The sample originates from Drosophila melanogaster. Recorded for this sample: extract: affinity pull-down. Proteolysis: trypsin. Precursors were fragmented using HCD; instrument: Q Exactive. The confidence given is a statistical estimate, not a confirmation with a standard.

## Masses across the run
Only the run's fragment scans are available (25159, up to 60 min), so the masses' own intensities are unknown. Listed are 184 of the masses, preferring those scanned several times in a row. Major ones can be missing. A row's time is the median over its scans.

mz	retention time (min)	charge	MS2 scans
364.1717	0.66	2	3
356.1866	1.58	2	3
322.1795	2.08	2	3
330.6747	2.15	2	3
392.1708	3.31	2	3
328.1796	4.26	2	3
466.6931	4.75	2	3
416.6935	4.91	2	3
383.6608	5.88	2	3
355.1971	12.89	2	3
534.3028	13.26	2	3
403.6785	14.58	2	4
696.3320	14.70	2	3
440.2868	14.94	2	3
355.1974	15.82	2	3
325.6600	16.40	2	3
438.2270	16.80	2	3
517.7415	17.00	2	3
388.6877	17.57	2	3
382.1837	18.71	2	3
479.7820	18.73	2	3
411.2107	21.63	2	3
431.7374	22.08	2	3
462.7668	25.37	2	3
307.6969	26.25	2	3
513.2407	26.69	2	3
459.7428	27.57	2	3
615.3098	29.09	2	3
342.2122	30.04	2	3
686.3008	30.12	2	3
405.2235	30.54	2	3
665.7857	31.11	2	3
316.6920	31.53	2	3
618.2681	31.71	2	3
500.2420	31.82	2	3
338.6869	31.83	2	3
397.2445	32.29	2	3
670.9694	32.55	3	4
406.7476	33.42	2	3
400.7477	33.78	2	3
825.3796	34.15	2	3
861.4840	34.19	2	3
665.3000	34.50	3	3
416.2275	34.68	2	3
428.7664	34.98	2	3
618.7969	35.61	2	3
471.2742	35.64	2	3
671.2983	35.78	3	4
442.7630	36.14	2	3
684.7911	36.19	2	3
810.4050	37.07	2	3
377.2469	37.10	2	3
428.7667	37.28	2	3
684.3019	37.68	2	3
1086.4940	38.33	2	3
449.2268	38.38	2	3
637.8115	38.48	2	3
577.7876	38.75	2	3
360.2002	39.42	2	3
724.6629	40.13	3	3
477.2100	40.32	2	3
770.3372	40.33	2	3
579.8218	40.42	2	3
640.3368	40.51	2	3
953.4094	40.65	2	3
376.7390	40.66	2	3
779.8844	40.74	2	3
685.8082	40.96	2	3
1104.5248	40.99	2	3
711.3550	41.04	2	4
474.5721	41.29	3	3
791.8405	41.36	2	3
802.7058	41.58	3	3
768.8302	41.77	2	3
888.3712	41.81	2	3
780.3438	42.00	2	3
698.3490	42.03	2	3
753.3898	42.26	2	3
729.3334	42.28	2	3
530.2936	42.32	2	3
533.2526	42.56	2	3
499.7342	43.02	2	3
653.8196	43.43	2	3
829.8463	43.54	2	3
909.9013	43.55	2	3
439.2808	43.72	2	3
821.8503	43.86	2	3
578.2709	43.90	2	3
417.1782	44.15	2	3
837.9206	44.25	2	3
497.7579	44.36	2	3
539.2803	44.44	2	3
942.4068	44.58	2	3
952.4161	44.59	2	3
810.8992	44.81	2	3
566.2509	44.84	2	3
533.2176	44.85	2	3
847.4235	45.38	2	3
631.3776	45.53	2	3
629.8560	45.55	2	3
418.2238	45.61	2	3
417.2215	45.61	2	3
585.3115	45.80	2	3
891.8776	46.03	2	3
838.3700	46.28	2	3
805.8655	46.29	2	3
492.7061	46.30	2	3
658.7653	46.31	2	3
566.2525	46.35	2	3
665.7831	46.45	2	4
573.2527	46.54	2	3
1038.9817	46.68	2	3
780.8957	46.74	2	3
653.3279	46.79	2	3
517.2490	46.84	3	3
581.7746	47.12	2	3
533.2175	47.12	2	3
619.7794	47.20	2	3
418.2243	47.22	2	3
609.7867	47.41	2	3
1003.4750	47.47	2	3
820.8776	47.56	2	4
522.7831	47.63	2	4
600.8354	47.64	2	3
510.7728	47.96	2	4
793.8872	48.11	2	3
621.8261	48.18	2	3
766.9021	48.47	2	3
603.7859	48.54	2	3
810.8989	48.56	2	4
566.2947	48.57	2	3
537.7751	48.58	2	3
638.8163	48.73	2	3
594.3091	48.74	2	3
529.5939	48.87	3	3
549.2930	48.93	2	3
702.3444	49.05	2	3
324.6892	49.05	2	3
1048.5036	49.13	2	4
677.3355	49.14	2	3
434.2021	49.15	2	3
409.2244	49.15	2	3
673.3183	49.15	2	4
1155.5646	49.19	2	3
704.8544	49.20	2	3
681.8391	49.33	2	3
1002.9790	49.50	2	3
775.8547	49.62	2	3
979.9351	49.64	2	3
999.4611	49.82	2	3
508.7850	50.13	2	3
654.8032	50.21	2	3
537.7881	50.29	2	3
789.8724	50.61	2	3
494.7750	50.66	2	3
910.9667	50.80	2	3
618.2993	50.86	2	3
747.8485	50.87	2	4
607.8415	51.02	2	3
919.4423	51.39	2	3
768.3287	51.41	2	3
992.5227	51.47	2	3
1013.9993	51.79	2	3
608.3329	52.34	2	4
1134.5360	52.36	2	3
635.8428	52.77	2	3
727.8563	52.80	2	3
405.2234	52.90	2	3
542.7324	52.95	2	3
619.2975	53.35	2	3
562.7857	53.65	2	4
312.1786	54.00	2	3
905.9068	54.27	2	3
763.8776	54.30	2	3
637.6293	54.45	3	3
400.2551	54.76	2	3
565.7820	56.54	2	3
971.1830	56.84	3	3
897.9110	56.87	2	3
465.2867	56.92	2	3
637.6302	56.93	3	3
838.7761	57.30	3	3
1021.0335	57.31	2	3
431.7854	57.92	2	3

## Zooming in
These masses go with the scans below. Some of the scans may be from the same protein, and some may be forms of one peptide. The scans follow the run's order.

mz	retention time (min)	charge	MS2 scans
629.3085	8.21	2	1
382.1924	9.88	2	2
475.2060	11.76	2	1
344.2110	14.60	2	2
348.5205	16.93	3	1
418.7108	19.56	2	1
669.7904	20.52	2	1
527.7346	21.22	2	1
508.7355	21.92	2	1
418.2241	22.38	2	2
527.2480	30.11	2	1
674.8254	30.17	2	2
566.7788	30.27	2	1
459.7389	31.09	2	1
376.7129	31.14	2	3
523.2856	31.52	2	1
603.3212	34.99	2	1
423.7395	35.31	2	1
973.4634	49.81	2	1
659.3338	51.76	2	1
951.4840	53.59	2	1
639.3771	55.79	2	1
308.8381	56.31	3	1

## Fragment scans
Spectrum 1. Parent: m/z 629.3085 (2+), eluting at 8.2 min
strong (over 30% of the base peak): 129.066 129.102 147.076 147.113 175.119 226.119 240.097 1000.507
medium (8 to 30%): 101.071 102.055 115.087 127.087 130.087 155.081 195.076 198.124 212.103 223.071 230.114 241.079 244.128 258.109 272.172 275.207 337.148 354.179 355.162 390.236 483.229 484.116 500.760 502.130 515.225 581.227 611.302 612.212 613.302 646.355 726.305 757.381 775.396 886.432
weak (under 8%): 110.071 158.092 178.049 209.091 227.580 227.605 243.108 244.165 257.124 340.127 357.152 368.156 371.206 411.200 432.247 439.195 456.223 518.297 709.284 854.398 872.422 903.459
Matches:
1. EQPQEQQDKK (prob. 99%)
Protein: GH03273p (CG8128, Q961V9)
What each peak is:
147.11 → y1
275.21 → y2
390.24 → y3
518.30 → y4
646.36 → y5
775.40 → y6
903.46 → y7
1000.51 → y8
500.76 → y8²⁺
258.11 → b2
355.16 → b3
483.23 → b4
129.10 → y1-H2O
130.09 → y1-NH3
757.38 → y6-H2O
886.43 → y7-NH3
240.10 → b2-H2O
241.08 → b2-NH3
337.15 → b3-H2O
102.06 → a1
230.11 → a2
354.18 → internal QPQ
726.31 → internal PQEQQD
101.07 → imm Q

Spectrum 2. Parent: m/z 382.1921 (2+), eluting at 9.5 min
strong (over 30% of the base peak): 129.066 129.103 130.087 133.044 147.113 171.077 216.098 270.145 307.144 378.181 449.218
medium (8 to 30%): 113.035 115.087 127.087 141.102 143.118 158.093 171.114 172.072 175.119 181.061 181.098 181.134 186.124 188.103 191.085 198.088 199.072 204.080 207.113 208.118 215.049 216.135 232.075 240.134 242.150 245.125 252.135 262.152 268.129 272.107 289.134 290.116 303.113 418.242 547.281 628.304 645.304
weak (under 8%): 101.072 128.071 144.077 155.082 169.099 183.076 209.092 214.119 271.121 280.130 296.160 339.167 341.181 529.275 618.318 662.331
Matches:
1. TNVAAC(cam)K (prob. 99%)
Protein: Exportin-1 (emb, Q9TVM2)
What each peak is:
147.11 → y1
307.14 → y2
378.18 → y3
449.22 → y4
662.33 → y6
216.10 → b2
129.10 → y1-H2O
130.09 → y1-NH3
289.13 → y2-H2O
290.12 → y2-NH3
645.30 → y6-NH3
198.09 → b2-H2O
199.07 → b2-NH3
188.10 → a2
242.15 → internal VAA
303.11 → internal AAC(cam)
133.04 → imm C(cam)

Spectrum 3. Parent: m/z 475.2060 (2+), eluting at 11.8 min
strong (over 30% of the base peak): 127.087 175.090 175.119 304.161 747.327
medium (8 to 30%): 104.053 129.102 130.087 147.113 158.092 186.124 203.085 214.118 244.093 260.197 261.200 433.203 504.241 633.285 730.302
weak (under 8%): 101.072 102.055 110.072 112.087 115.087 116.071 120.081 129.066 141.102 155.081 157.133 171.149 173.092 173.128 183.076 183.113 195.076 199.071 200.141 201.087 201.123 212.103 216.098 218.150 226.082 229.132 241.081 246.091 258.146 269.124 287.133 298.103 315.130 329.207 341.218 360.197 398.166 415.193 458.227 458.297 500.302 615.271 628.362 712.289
Matches:
1. AMNEAEER (prob. 99%)
Protein: 1,4-alpha-glucan branching enzyme (AGBE-RA, U3NIM6)
What each peak is:
175.12 → y1
304.16 → y2
433.20 → y3
504.24 → y4
633.29 → y5
747.33 → y6
203.09 → b2
158.09 → y1-NH3
287.13 → y2-NH3
415.19 → y3-H2O
615.27 → y5-H2O
730.30 → y6-NH3
175.09 → a2
315.13 → internal NEA
102.06 → imm E
104.05 → imm M
112.09 → imm R-NH3

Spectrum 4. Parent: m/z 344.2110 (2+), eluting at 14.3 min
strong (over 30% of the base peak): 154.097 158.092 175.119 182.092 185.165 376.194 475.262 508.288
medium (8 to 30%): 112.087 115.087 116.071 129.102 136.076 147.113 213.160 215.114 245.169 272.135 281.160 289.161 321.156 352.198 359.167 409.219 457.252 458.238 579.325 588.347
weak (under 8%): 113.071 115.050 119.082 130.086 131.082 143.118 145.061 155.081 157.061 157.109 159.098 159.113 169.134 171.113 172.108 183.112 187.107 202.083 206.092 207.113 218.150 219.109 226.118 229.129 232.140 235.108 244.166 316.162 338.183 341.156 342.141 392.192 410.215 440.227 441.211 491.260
Matches:
1. VIVSGGR (prob. 99%)
Protein: LD07532p (wal, Q7KLW5)
What each peak is:
175.12 → y1
232.14 → y2
289.16 → y3
376.19 → y4
475.26 → y5
588.35 → y6
213.16 → b2
157.11 → y1-H2O
158.09 → y1-NH3
215.11 → y2-NH3
272.14 → y3-NH3
359.17 → y4-NH3
457.25 → y5-H2O
458.24 → y5-NH3
229.13 → y5-H2O²⁺
185.17 → a2
115.05 → internal GG
145.06 → internal SG
159.11 → internal VS-CO
187.11 → internal VS
202.08 → internal SGG
112.09 → imm R-NH3
159.10 → y1-NH3 isotope

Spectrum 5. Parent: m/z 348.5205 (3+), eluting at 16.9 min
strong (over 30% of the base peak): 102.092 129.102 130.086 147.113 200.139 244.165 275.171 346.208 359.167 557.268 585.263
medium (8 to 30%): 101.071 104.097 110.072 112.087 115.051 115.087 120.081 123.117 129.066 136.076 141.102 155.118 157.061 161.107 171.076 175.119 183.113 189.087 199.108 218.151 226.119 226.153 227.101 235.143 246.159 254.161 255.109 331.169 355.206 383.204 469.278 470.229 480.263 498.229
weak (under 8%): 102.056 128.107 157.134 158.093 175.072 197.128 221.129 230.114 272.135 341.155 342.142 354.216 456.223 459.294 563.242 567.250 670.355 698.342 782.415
Matches:
1. SDRPELAGAK (prob. 99%)
Protein: LD07532p (wal, Q7KLW5)
What each peak is:
147.11 → y1
218.15 → y2
275.17 → y3
346.21 → y4
459.29 → y5
359.17 → b3
456.22 → b4
585.26 → b5
698.34 → b6
129.10 → y1-H2O
130.09 → y1-NH3
200.14 → y2-H2O
341.16 → b3-H2O
342.14 → b3-NH3
567.25 → b5-H2O
175.07 → a2
331.17 → a3
557.27 → a5
670.36 → a6
383.20 → internal RPE
498.23 → internal DRPE
102.06 → imm E
112.09 → imm R-NH3

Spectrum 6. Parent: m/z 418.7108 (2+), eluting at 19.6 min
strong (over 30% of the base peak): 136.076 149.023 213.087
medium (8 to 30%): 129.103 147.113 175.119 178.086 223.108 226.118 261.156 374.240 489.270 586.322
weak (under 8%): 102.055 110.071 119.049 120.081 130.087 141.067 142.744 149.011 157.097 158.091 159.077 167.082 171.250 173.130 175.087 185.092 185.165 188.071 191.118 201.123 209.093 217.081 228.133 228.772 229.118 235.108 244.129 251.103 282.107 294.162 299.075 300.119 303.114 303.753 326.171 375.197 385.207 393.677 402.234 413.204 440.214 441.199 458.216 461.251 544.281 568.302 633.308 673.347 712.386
Matches:
1. YSPDINK (prob. 99%)
Protein: RH13728p (CG5162, Q8SXG0)
What each peak is:
147.11 → y1
261.16 → y2
374.24 → y3
489.27 → y4
586.32 → y5
673.35 → y6
251.10 → b2
129.10 → y1-H2O
130.09 → y1-NH3
244.13 → y2-NH3
223.11 → a2
157.10 → internal SP-CO
167.08 → internal SP-H2O
185.09 → internal SP
201.12 → internal DI-CO
213.09 → internal PD
228.13 → internal IN
229.12 → internal DI
282.11 → internal SPD-H2O
300.12 → internal SPD
326.17 → internal PDI
413.20 → internal SPDI
440.21 → internal PDIN
136.08 → imm Y

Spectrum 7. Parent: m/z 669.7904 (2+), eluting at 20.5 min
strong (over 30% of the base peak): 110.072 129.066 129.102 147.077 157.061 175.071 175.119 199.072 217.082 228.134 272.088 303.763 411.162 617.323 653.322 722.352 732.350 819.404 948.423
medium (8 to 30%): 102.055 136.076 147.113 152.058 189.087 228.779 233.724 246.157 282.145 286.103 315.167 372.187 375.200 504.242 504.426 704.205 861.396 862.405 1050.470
Matches:
1. SSDTSEDIEAER (prob. 90%)
Protein: SD17974p (EG:125H10.1, O76874)
What each peak is:
175.12 → y1
375.20 → y3
504.24 → y4
617.32 → y5
732.35 → y6
861.40 → y7
948.42 → y8
175.07 → b2
157.06 → b2-H2O
272.09 → b3-H2O
147.08 → a2
102.06 → imm E

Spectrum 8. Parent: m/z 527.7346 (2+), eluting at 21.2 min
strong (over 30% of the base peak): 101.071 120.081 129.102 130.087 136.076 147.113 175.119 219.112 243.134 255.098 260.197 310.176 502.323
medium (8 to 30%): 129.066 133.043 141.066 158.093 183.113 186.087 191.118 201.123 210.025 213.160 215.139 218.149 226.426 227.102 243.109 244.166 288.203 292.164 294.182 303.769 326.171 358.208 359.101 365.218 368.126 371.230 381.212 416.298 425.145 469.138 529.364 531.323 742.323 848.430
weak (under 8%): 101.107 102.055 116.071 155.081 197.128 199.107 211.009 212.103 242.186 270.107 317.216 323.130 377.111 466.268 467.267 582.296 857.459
Matches:
1. GANAC(cam)DTAFK (prob. 99%)
Protein: IP01903p (Obp56g, Q4V3H1)
What each peak is:
147.11 → y1
294.18 → y2
365.22 → y3
466.27 → y4
129.07 → b2
243.11 → b3
129.10 → y1-H2O
130.09 → y1-NH3
101.07 → a2
359.10 → internal C(cam)DT-H2O
377.11 → internal C(cam)DT
101.11 → imm K
120.08 → imm F
133.04 → imm C(cam)

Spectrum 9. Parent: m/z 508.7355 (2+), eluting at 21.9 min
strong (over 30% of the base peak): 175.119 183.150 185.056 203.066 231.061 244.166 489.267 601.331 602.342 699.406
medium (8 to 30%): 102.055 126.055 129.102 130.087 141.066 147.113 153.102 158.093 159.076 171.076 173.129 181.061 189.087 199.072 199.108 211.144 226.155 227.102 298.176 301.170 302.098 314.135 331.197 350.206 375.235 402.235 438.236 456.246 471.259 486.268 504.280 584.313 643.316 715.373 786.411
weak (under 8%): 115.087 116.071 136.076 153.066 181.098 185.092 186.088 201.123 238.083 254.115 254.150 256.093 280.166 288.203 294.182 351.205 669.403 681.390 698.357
Matches:
1. DDANPESLR (prob. 99%)
Protein: Cytosolic Fe-S cluster assembly factor Nubp1 homolog (Nubp1, Q9VJI9)
What each peak is:
175.12 → y1
288.20 → y2
375.24 → y3
504.28 → y4
601.33 → y5
301.17 → y5²⁺
715.37 → y6
786.41 → y7
231.06 → b2
302.10 → b3
158.09 → y1-NH3
486.27 → y4-H2O
203.07 → a2
314.14 → internal PES
102.06 → imm E

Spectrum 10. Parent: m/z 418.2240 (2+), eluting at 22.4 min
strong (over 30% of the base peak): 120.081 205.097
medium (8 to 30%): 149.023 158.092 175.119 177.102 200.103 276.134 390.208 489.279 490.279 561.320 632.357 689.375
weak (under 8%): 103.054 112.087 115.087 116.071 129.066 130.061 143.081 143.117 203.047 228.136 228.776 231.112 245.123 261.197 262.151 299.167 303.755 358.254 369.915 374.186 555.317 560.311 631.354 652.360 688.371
Matches:
1. FGAAVGASR (prob. 99%)
Protein: LD07532p (wal, Q7KLW5)
What each peak is:
175.12 → y1
262.15 → y2
390.21 → y4
489.28 → y5
560.31 → y6
631.35 → y7
688.37 → y8
205.10 → b2
276.13 → b3
158.09 → y1-NH3
245.12 → y2-NH3
177.10 → a2
115.09 → internal AA-CO
129.07 → internal GA
143.08 → internal AA
200.10 → internal GAA
228.14 → internal AVG
112.09 → imm R-NH3
120.08 → imm F

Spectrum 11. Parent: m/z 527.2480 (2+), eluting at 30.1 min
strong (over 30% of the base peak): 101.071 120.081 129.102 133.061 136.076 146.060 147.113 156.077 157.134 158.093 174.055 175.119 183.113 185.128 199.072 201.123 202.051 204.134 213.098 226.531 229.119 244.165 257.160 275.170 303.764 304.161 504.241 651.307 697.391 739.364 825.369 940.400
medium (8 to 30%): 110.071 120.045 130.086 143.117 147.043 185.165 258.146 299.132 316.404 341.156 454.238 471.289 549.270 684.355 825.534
Matches:
1. LDSSFAEER (prob. 99%)
Protein: Transferrin 2 (Tsf2, Q9VTZ5)
What each peak is:
175.12 → y1
304.16 → y2
504.24 → y4
651.31 → y5
825.37 → y7
940.40 → y8
229.12 → b2
158.09 → y1-NH3
201.12 → a2
120.08 → imm F

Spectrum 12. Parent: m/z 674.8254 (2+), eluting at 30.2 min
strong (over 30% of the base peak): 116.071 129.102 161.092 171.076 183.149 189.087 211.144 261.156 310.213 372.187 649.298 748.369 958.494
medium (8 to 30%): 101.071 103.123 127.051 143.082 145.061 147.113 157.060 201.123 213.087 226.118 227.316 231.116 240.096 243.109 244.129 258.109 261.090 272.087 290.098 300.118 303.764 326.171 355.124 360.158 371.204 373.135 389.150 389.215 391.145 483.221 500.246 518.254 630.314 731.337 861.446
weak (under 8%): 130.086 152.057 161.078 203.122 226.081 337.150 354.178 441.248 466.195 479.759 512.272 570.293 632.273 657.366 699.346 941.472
Matches:
1. TSSDPIVMEQNK (prob. 99%)
Protein: Exportin-1 (emb, Q9TVM2)
What each peak is:
147.11 → y1
261.16 → y2
389.22 → y3
518.25 → y4
649.30 → y5
748.37 → y6
861.45 → y7
958.49 → y8
479.76 → y8²⁺
189.09 → b2
391.15 → b4
129.10 → y1-H2O
130.09 → y1-NH3
244.13 → y2-NH3
371.20 → y3-H2O
372.19 → y3-NH3
500.25 → y4-H2O
632.27 → y5-NH3
731.34 → y6-NH3
941.47 → y8-NH3
171.08 → b2-H2O
258.11 → b3-H2O
373.14 → b4-H2O
161.09 → a2
183.15 → internal PI-CO
203.12 → internal VM-CO
211.14 → internal PI
213.09 → internal DP
231.12 → internal VM
243.11 → internal QN
261.09 → internal ME
272.09 → internal SSD-H2O
290.10 → internal SSD
300.12 → internal SDP
310.21 → internal PIV
326.17 → internal DPI
360.16 → internal VME
389.15 → internal MEQ
570.29 → internal PIVME
101.07 → imm Q

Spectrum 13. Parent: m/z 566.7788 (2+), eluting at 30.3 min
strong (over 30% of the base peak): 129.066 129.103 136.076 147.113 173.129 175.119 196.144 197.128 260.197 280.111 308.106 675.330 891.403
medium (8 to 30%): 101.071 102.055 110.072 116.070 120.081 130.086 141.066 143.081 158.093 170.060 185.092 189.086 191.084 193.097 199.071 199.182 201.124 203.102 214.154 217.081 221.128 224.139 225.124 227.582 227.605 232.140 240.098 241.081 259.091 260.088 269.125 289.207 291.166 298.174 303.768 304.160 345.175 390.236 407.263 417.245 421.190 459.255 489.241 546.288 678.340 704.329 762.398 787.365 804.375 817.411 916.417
Matches:
1. QLSEEELER (prob. 99%)
Protein: beta-ketoacyl-[acyl-carrier-protein] synthase I (CG12170, Q8IGI4)
What each peak is:
175.12 → y1
304.16 → y2
417.25 → y3
546.29 → y4
675.33 → y5
804.38 → y6
891.40 → y7
158.09 → y1-NH3
224.14 → b2-H2O
225.12 → b2-NH3
101.07 → a1
214.15 → a2
102.06 → imm E

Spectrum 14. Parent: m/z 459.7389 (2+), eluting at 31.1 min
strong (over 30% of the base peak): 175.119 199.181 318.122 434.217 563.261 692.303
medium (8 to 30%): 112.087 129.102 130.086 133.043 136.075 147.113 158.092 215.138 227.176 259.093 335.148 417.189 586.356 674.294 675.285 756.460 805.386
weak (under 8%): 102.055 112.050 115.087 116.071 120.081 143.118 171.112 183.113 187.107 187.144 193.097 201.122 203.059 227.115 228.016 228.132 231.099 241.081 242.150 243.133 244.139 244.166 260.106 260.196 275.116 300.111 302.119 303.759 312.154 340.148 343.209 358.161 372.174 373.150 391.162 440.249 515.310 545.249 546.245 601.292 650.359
Matches:
1. LLEEVC(cam)R (prob. 99%)
Protein: Acetyl-coenzyme A synthetase (AcCoAS, Q9VP61)
What each peak is:
175.12 → y1
335.15 → y2
434.22 → y3
563.26 → y4
692.30 → y5
805.39 → y6
227.18 → b2
158.09 → y1-NH3
318.12 → y2-NH3
417.19 → y3-NH3
545.25 → y4-H2O
674.29 → y5-H2O
199.18 → a2
215.14 → internal LE-CO
231.10 → internal EE-CO
241.08 → internal EE-H2O
243.13 → internal LE
259.09 → internal EE
260.11 → internal VC(cam)
340.15 → internal EEV-H2O
358.16 → internal EEV
372.17 → internal LEE
102.06 → imm E
112.09 → imm R-NH3
133.04 → imm C(cam)

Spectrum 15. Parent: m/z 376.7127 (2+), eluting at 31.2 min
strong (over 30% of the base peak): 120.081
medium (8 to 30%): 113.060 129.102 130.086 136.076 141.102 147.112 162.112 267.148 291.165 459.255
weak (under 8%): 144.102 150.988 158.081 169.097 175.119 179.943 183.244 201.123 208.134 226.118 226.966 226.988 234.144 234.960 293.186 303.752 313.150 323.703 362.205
Matches: not identified

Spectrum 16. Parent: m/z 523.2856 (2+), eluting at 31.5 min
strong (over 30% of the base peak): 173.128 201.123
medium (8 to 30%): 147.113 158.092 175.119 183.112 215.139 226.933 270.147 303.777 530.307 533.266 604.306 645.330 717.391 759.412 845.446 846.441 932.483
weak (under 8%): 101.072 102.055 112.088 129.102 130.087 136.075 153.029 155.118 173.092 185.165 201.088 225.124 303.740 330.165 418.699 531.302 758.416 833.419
Matches:
1. LSSLDQNIR (prob. 99%)
Protein: LD24679p (Ar5, Q9VHX4)
What each peak is:
175.12 → y1
530.31 → y4
645.33 → y5
758.42 → y6
845.45 → y7
932.48 → y8
201.12 → b2
158.09 → y1-NH3
183.11 → b2-H2O
270.15 → b3-H2O
173.13 → a2
101.07 → imm Q
112.09 → imm R-NH3
Probably mixed in: SLELAEQTR (2+), giving b3 330.17, y4 533.27, y5 604.31, y6 717.39

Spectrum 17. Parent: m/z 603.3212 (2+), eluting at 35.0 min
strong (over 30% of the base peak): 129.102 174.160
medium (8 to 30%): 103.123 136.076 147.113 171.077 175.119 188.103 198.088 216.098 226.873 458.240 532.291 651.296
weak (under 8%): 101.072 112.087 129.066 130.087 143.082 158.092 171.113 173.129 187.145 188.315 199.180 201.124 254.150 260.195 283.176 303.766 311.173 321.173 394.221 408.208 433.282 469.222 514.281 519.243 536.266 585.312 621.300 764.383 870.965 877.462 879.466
Matches:
1. NTLLLDQSSSK (prob. 99%)
Protein: Accessory gland protein Acp36DE (Acp36DE, Q9V3R1)
What each peak is:
147.11 → y1
321.17 → y3
408.21 → y4
536.27 → y5
651.30 → y6
764.38 → y7
877.46 → y8
216.10 → b2
129.10 → y1-H2O
130.09 → y1-NH3
519.24 → y5-NH3
198.09 → b2-H2O
311.17 → b3-H2O
188.10 → a2
101.07 → imm Q

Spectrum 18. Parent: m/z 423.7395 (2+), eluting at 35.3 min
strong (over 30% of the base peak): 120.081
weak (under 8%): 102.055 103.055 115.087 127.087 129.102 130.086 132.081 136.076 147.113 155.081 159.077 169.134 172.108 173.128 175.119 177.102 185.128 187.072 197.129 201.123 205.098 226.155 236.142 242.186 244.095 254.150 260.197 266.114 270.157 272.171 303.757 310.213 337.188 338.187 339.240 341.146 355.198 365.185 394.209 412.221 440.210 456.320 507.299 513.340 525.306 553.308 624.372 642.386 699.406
Matches:
1. FGEGPVLK (prob. 99%)
Protein: Acetyl-coenzyme A synthetase (AcCoAS, Q9VP61)
What each peak is:
147.11 → y1
260.20 → y2
456.32 → y4
513.34 → y5
642.39 → y6
699.41 → y7
205.10 → b2
129.10 → y1-H2O
130.09 → y1-NH3
242.19 → y2-H2O
624.37 → y6-H2O
177.10 → a2
127.09 → internal GP-CO
155.08 → internal GP
159.08 → internal GE-CO
169.13 → internal PV-CO
187.07 → internal GE
197.13 → internal PV
244.10 → internal GEG
254.15 → internal GPV
310.21 → internal PVL
341.15 → internal GEGP
102.06 → imm E
120.08 → imm F

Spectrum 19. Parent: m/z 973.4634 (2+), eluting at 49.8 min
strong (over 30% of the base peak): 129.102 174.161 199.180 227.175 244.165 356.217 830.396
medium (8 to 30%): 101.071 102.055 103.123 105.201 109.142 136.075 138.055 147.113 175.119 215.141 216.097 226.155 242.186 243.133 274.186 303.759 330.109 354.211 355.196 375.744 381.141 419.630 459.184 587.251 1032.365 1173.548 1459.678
Matches:
1. LIEMSQADEVSGGQEQPK (prob. 90%)
Protein: Putative inorganic phosphate cotransporter (CT42567, Q5BIE4)
What each peak is:
147.11 → y1
244.17 → y2
830.40 → y8
1173.55 → y11
1459.68 → y14
227.18 → b2
356.22 → b3
129.10 → y1-H2O
226.16 → y2-H2O
354.21 → y3-H2O
355.20 → y3-NH3
199.18 → a2
101.07 → imm Q
102.06 → imm E

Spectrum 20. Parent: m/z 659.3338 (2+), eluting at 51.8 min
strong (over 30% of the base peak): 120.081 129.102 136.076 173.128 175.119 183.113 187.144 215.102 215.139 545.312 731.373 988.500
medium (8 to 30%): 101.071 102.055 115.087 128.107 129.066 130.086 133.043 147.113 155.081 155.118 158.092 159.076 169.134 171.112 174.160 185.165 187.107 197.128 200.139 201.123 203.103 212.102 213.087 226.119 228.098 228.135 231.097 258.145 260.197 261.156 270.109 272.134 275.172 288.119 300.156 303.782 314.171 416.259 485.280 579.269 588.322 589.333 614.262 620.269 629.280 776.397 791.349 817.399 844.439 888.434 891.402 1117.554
Matches:
1. VTEGSIADEAGLR (prob. 99%)
Protein: Z band alternatively spliced PDZ-motif protein 67, isoform G (Zasp67, Q9VT49)
What each peak is:
175.12 → y1
416.26 → y4
545.31 → y5
731.37 → y7
844.44 → y8
988.50 → y10
1117.55 → y11
201.12 → b2
158.09 → y1-NH3
183.11 → b2-H2O
173.13 → a2
258.15 → internal GSI
270.11 → internal TEG-H2O
288.12 → internal TEG
300.16 → internal IAD
102.06 → imm E

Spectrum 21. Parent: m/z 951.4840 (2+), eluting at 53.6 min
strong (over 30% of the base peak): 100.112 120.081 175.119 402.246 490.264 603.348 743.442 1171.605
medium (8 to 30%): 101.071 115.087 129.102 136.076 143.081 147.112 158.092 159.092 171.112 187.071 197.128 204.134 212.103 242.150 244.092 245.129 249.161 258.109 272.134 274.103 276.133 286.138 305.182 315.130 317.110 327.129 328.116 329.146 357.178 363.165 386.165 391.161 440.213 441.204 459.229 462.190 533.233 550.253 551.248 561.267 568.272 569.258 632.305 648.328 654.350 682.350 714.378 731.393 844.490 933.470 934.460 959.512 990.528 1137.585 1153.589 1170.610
Matches:
1. AAVDAGFVPN(deam)DLQIGQTGK (prob. 98%)
Protein: LD07532p (wal, Q7KLW5)
What each peak is:
147.11 → y1
204.13 → y2
305.18 → y3
490.26 → y5
603.35 → y6
844.49 → y8
959.51 → y9
1171.61 → y11
143.08 → b2
242.15 → b3
357.18 → b4
632.31 → b7
129.10 → y1-H2O
714.38 → y7-NH3
1153.59 → y11-H2O
115.09 → a2
244.09 → internal DAG
276.13 → internal AGF
286.14 → internal AVD
328.12 → internal PN(deam)D
391.16 → internal DAGF
569.26 → internal PN(deam)DLQ
101.07 → imm Q
120.08 → imm F

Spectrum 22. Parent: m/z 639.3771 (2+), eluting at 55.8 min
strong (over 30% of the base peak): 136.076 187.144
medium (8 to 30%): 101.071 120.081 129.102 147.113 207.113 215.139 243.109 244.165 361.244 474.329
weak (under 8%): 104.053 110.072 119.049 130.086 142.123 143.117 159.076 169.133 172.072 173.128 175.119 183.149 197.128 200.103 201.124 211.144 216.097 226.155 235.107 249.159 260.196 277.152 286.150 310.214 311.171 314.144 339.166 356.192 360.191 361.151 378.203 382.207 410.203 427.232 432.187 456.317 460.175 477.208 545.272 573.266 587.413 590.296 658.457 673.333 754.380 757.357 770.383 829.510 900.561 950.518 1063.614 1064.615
Matches:
1. TIYAGNAILTLK (prob. 99%)
Protein: LD07532p (wal, Q7KLW5)
What each peak is:
147.11 → y1
260.20 → y2
361.24 → y3
474.33 → y4
587.41 → y5
658.46 → y6
829.51 → y8
900.56 → y9
1063.61 → y10
215.14 → b2
378.20 → b3
129.10 → y1-H2O
130.09 → y1-NH3
456.32 → y4-H2O
197.13 → b2-H2O
360.19 → b3-H2O
673.33 → b7-H2O
187.14 → a2
172.07 → internal GN
207.11 → internal YA-CO
235.11 → internal YA
243.11 → internal AGN
249.16 → internal IY-CO
277.15 → internal IY
314.14 → internal AGNA
356.19 → internal GNAI
136.08 → imm Y
1064.62 → y10 isotope

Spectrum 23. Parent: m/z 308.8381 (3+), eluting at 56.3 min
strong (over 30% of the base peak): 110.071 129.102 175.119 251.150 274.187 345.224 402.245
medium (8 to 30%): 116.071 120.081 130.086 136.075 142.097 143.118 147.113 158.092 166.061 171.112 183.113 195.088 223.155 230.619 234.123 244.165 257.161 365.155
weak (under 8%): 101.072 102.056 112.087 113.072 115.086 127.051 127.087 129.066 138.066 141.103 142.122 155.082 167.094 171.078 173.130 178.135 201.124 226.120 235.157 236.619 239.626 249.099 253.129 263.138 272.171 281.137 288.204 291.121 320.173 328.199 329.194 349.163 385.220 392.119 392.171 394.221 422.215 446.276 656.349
Matches: not identified

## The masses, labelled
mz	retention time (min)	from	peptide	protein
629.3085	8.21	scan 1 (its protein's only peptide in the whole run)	EQPQEQQDKK	GH03273p (Q961V9) (rests on one peptide)
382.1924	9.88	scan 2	TNVAAC(cam)K	emb
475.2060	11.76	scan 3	AMNEAEER	AGBE-RA
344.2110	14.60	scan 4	VIVSGGR	wal
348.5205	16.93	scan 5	SDRPELAGAK	wal
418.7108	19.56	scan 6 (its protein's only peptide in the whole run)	YSPDINK	RH13728p (Q8SXG0) (rests on one peptide)
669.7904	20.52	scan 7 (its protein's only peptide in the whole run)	SSDTSEDIEAER	EG:125H10.1 (rests on one peptide)
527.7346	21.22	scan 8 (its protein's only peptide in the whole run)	GANAC(cam)DTAFK	Obp56g (rests on one peptide)
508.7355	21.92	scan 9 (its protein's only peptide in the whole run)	DDANPESLR	Nubp1 (rests on one peptide)
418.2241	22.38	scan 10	FGAAVGASR	wal
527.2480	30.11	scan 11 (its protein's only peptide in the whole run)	LDSSFAEER	Tsf2 (rests on one peptide)
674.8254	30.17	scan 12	TSSDPIVMEQNK	emb
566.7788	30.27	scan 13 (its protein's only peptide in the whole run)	QLSEEELER	beta-ketoacyl-[acyl-carrier-protein] synthase I (Q8IGI4) (rests on one peptide)
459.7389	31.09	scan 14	LLEEVC(cam)R	AcCoAS
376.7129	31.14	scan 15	not assigned	-
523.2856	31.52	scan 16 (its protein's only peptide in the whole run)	LSSLDQNIR	Ar5 (rests on one peptide)
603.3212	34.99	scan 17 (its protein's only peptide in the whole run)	NTLLLDQSSSK	Acp36DE (rests on one peptide)
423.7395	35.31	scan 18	FGEGPVLK	AcCoAS
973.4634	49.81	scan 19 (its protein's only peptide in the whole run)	LIEMSQADEVSGGQEQPK	Putative inorganic phosphate cotransporter (Q5BIE4) (rests on one peptide)
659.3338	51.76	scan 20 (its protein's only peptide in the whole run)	VTEGSIADEAGLR	Zasp67 (rests on one peptide)
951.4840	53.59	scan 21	AAVDAGFVPN(deam)DLQIGQTGK	wal
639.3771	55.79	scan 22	TIYAGNAILTLK	wal
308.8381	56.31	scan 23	not assigned	-

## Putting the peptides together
- Scans 2 and 12: 2 peptides of Exportin-1 (emb, Q9TVM2). These scans cover residues 110-121 and 686-692 of its 1063 residues.
- Scans 4, 5, 10, 21 and 22: 5 peptides of LD07532p (wal, Q7KLW5). These scans cover residues 156-167, 217-233 and 251-278 of its 340 residues.
- Scans 14 and 18: 2 peptides of Acetyl-coenzyme A synthetase (AcCoAS, Q9VP61). These scans cover residues 121-127 and 388-395 of its 670 residues.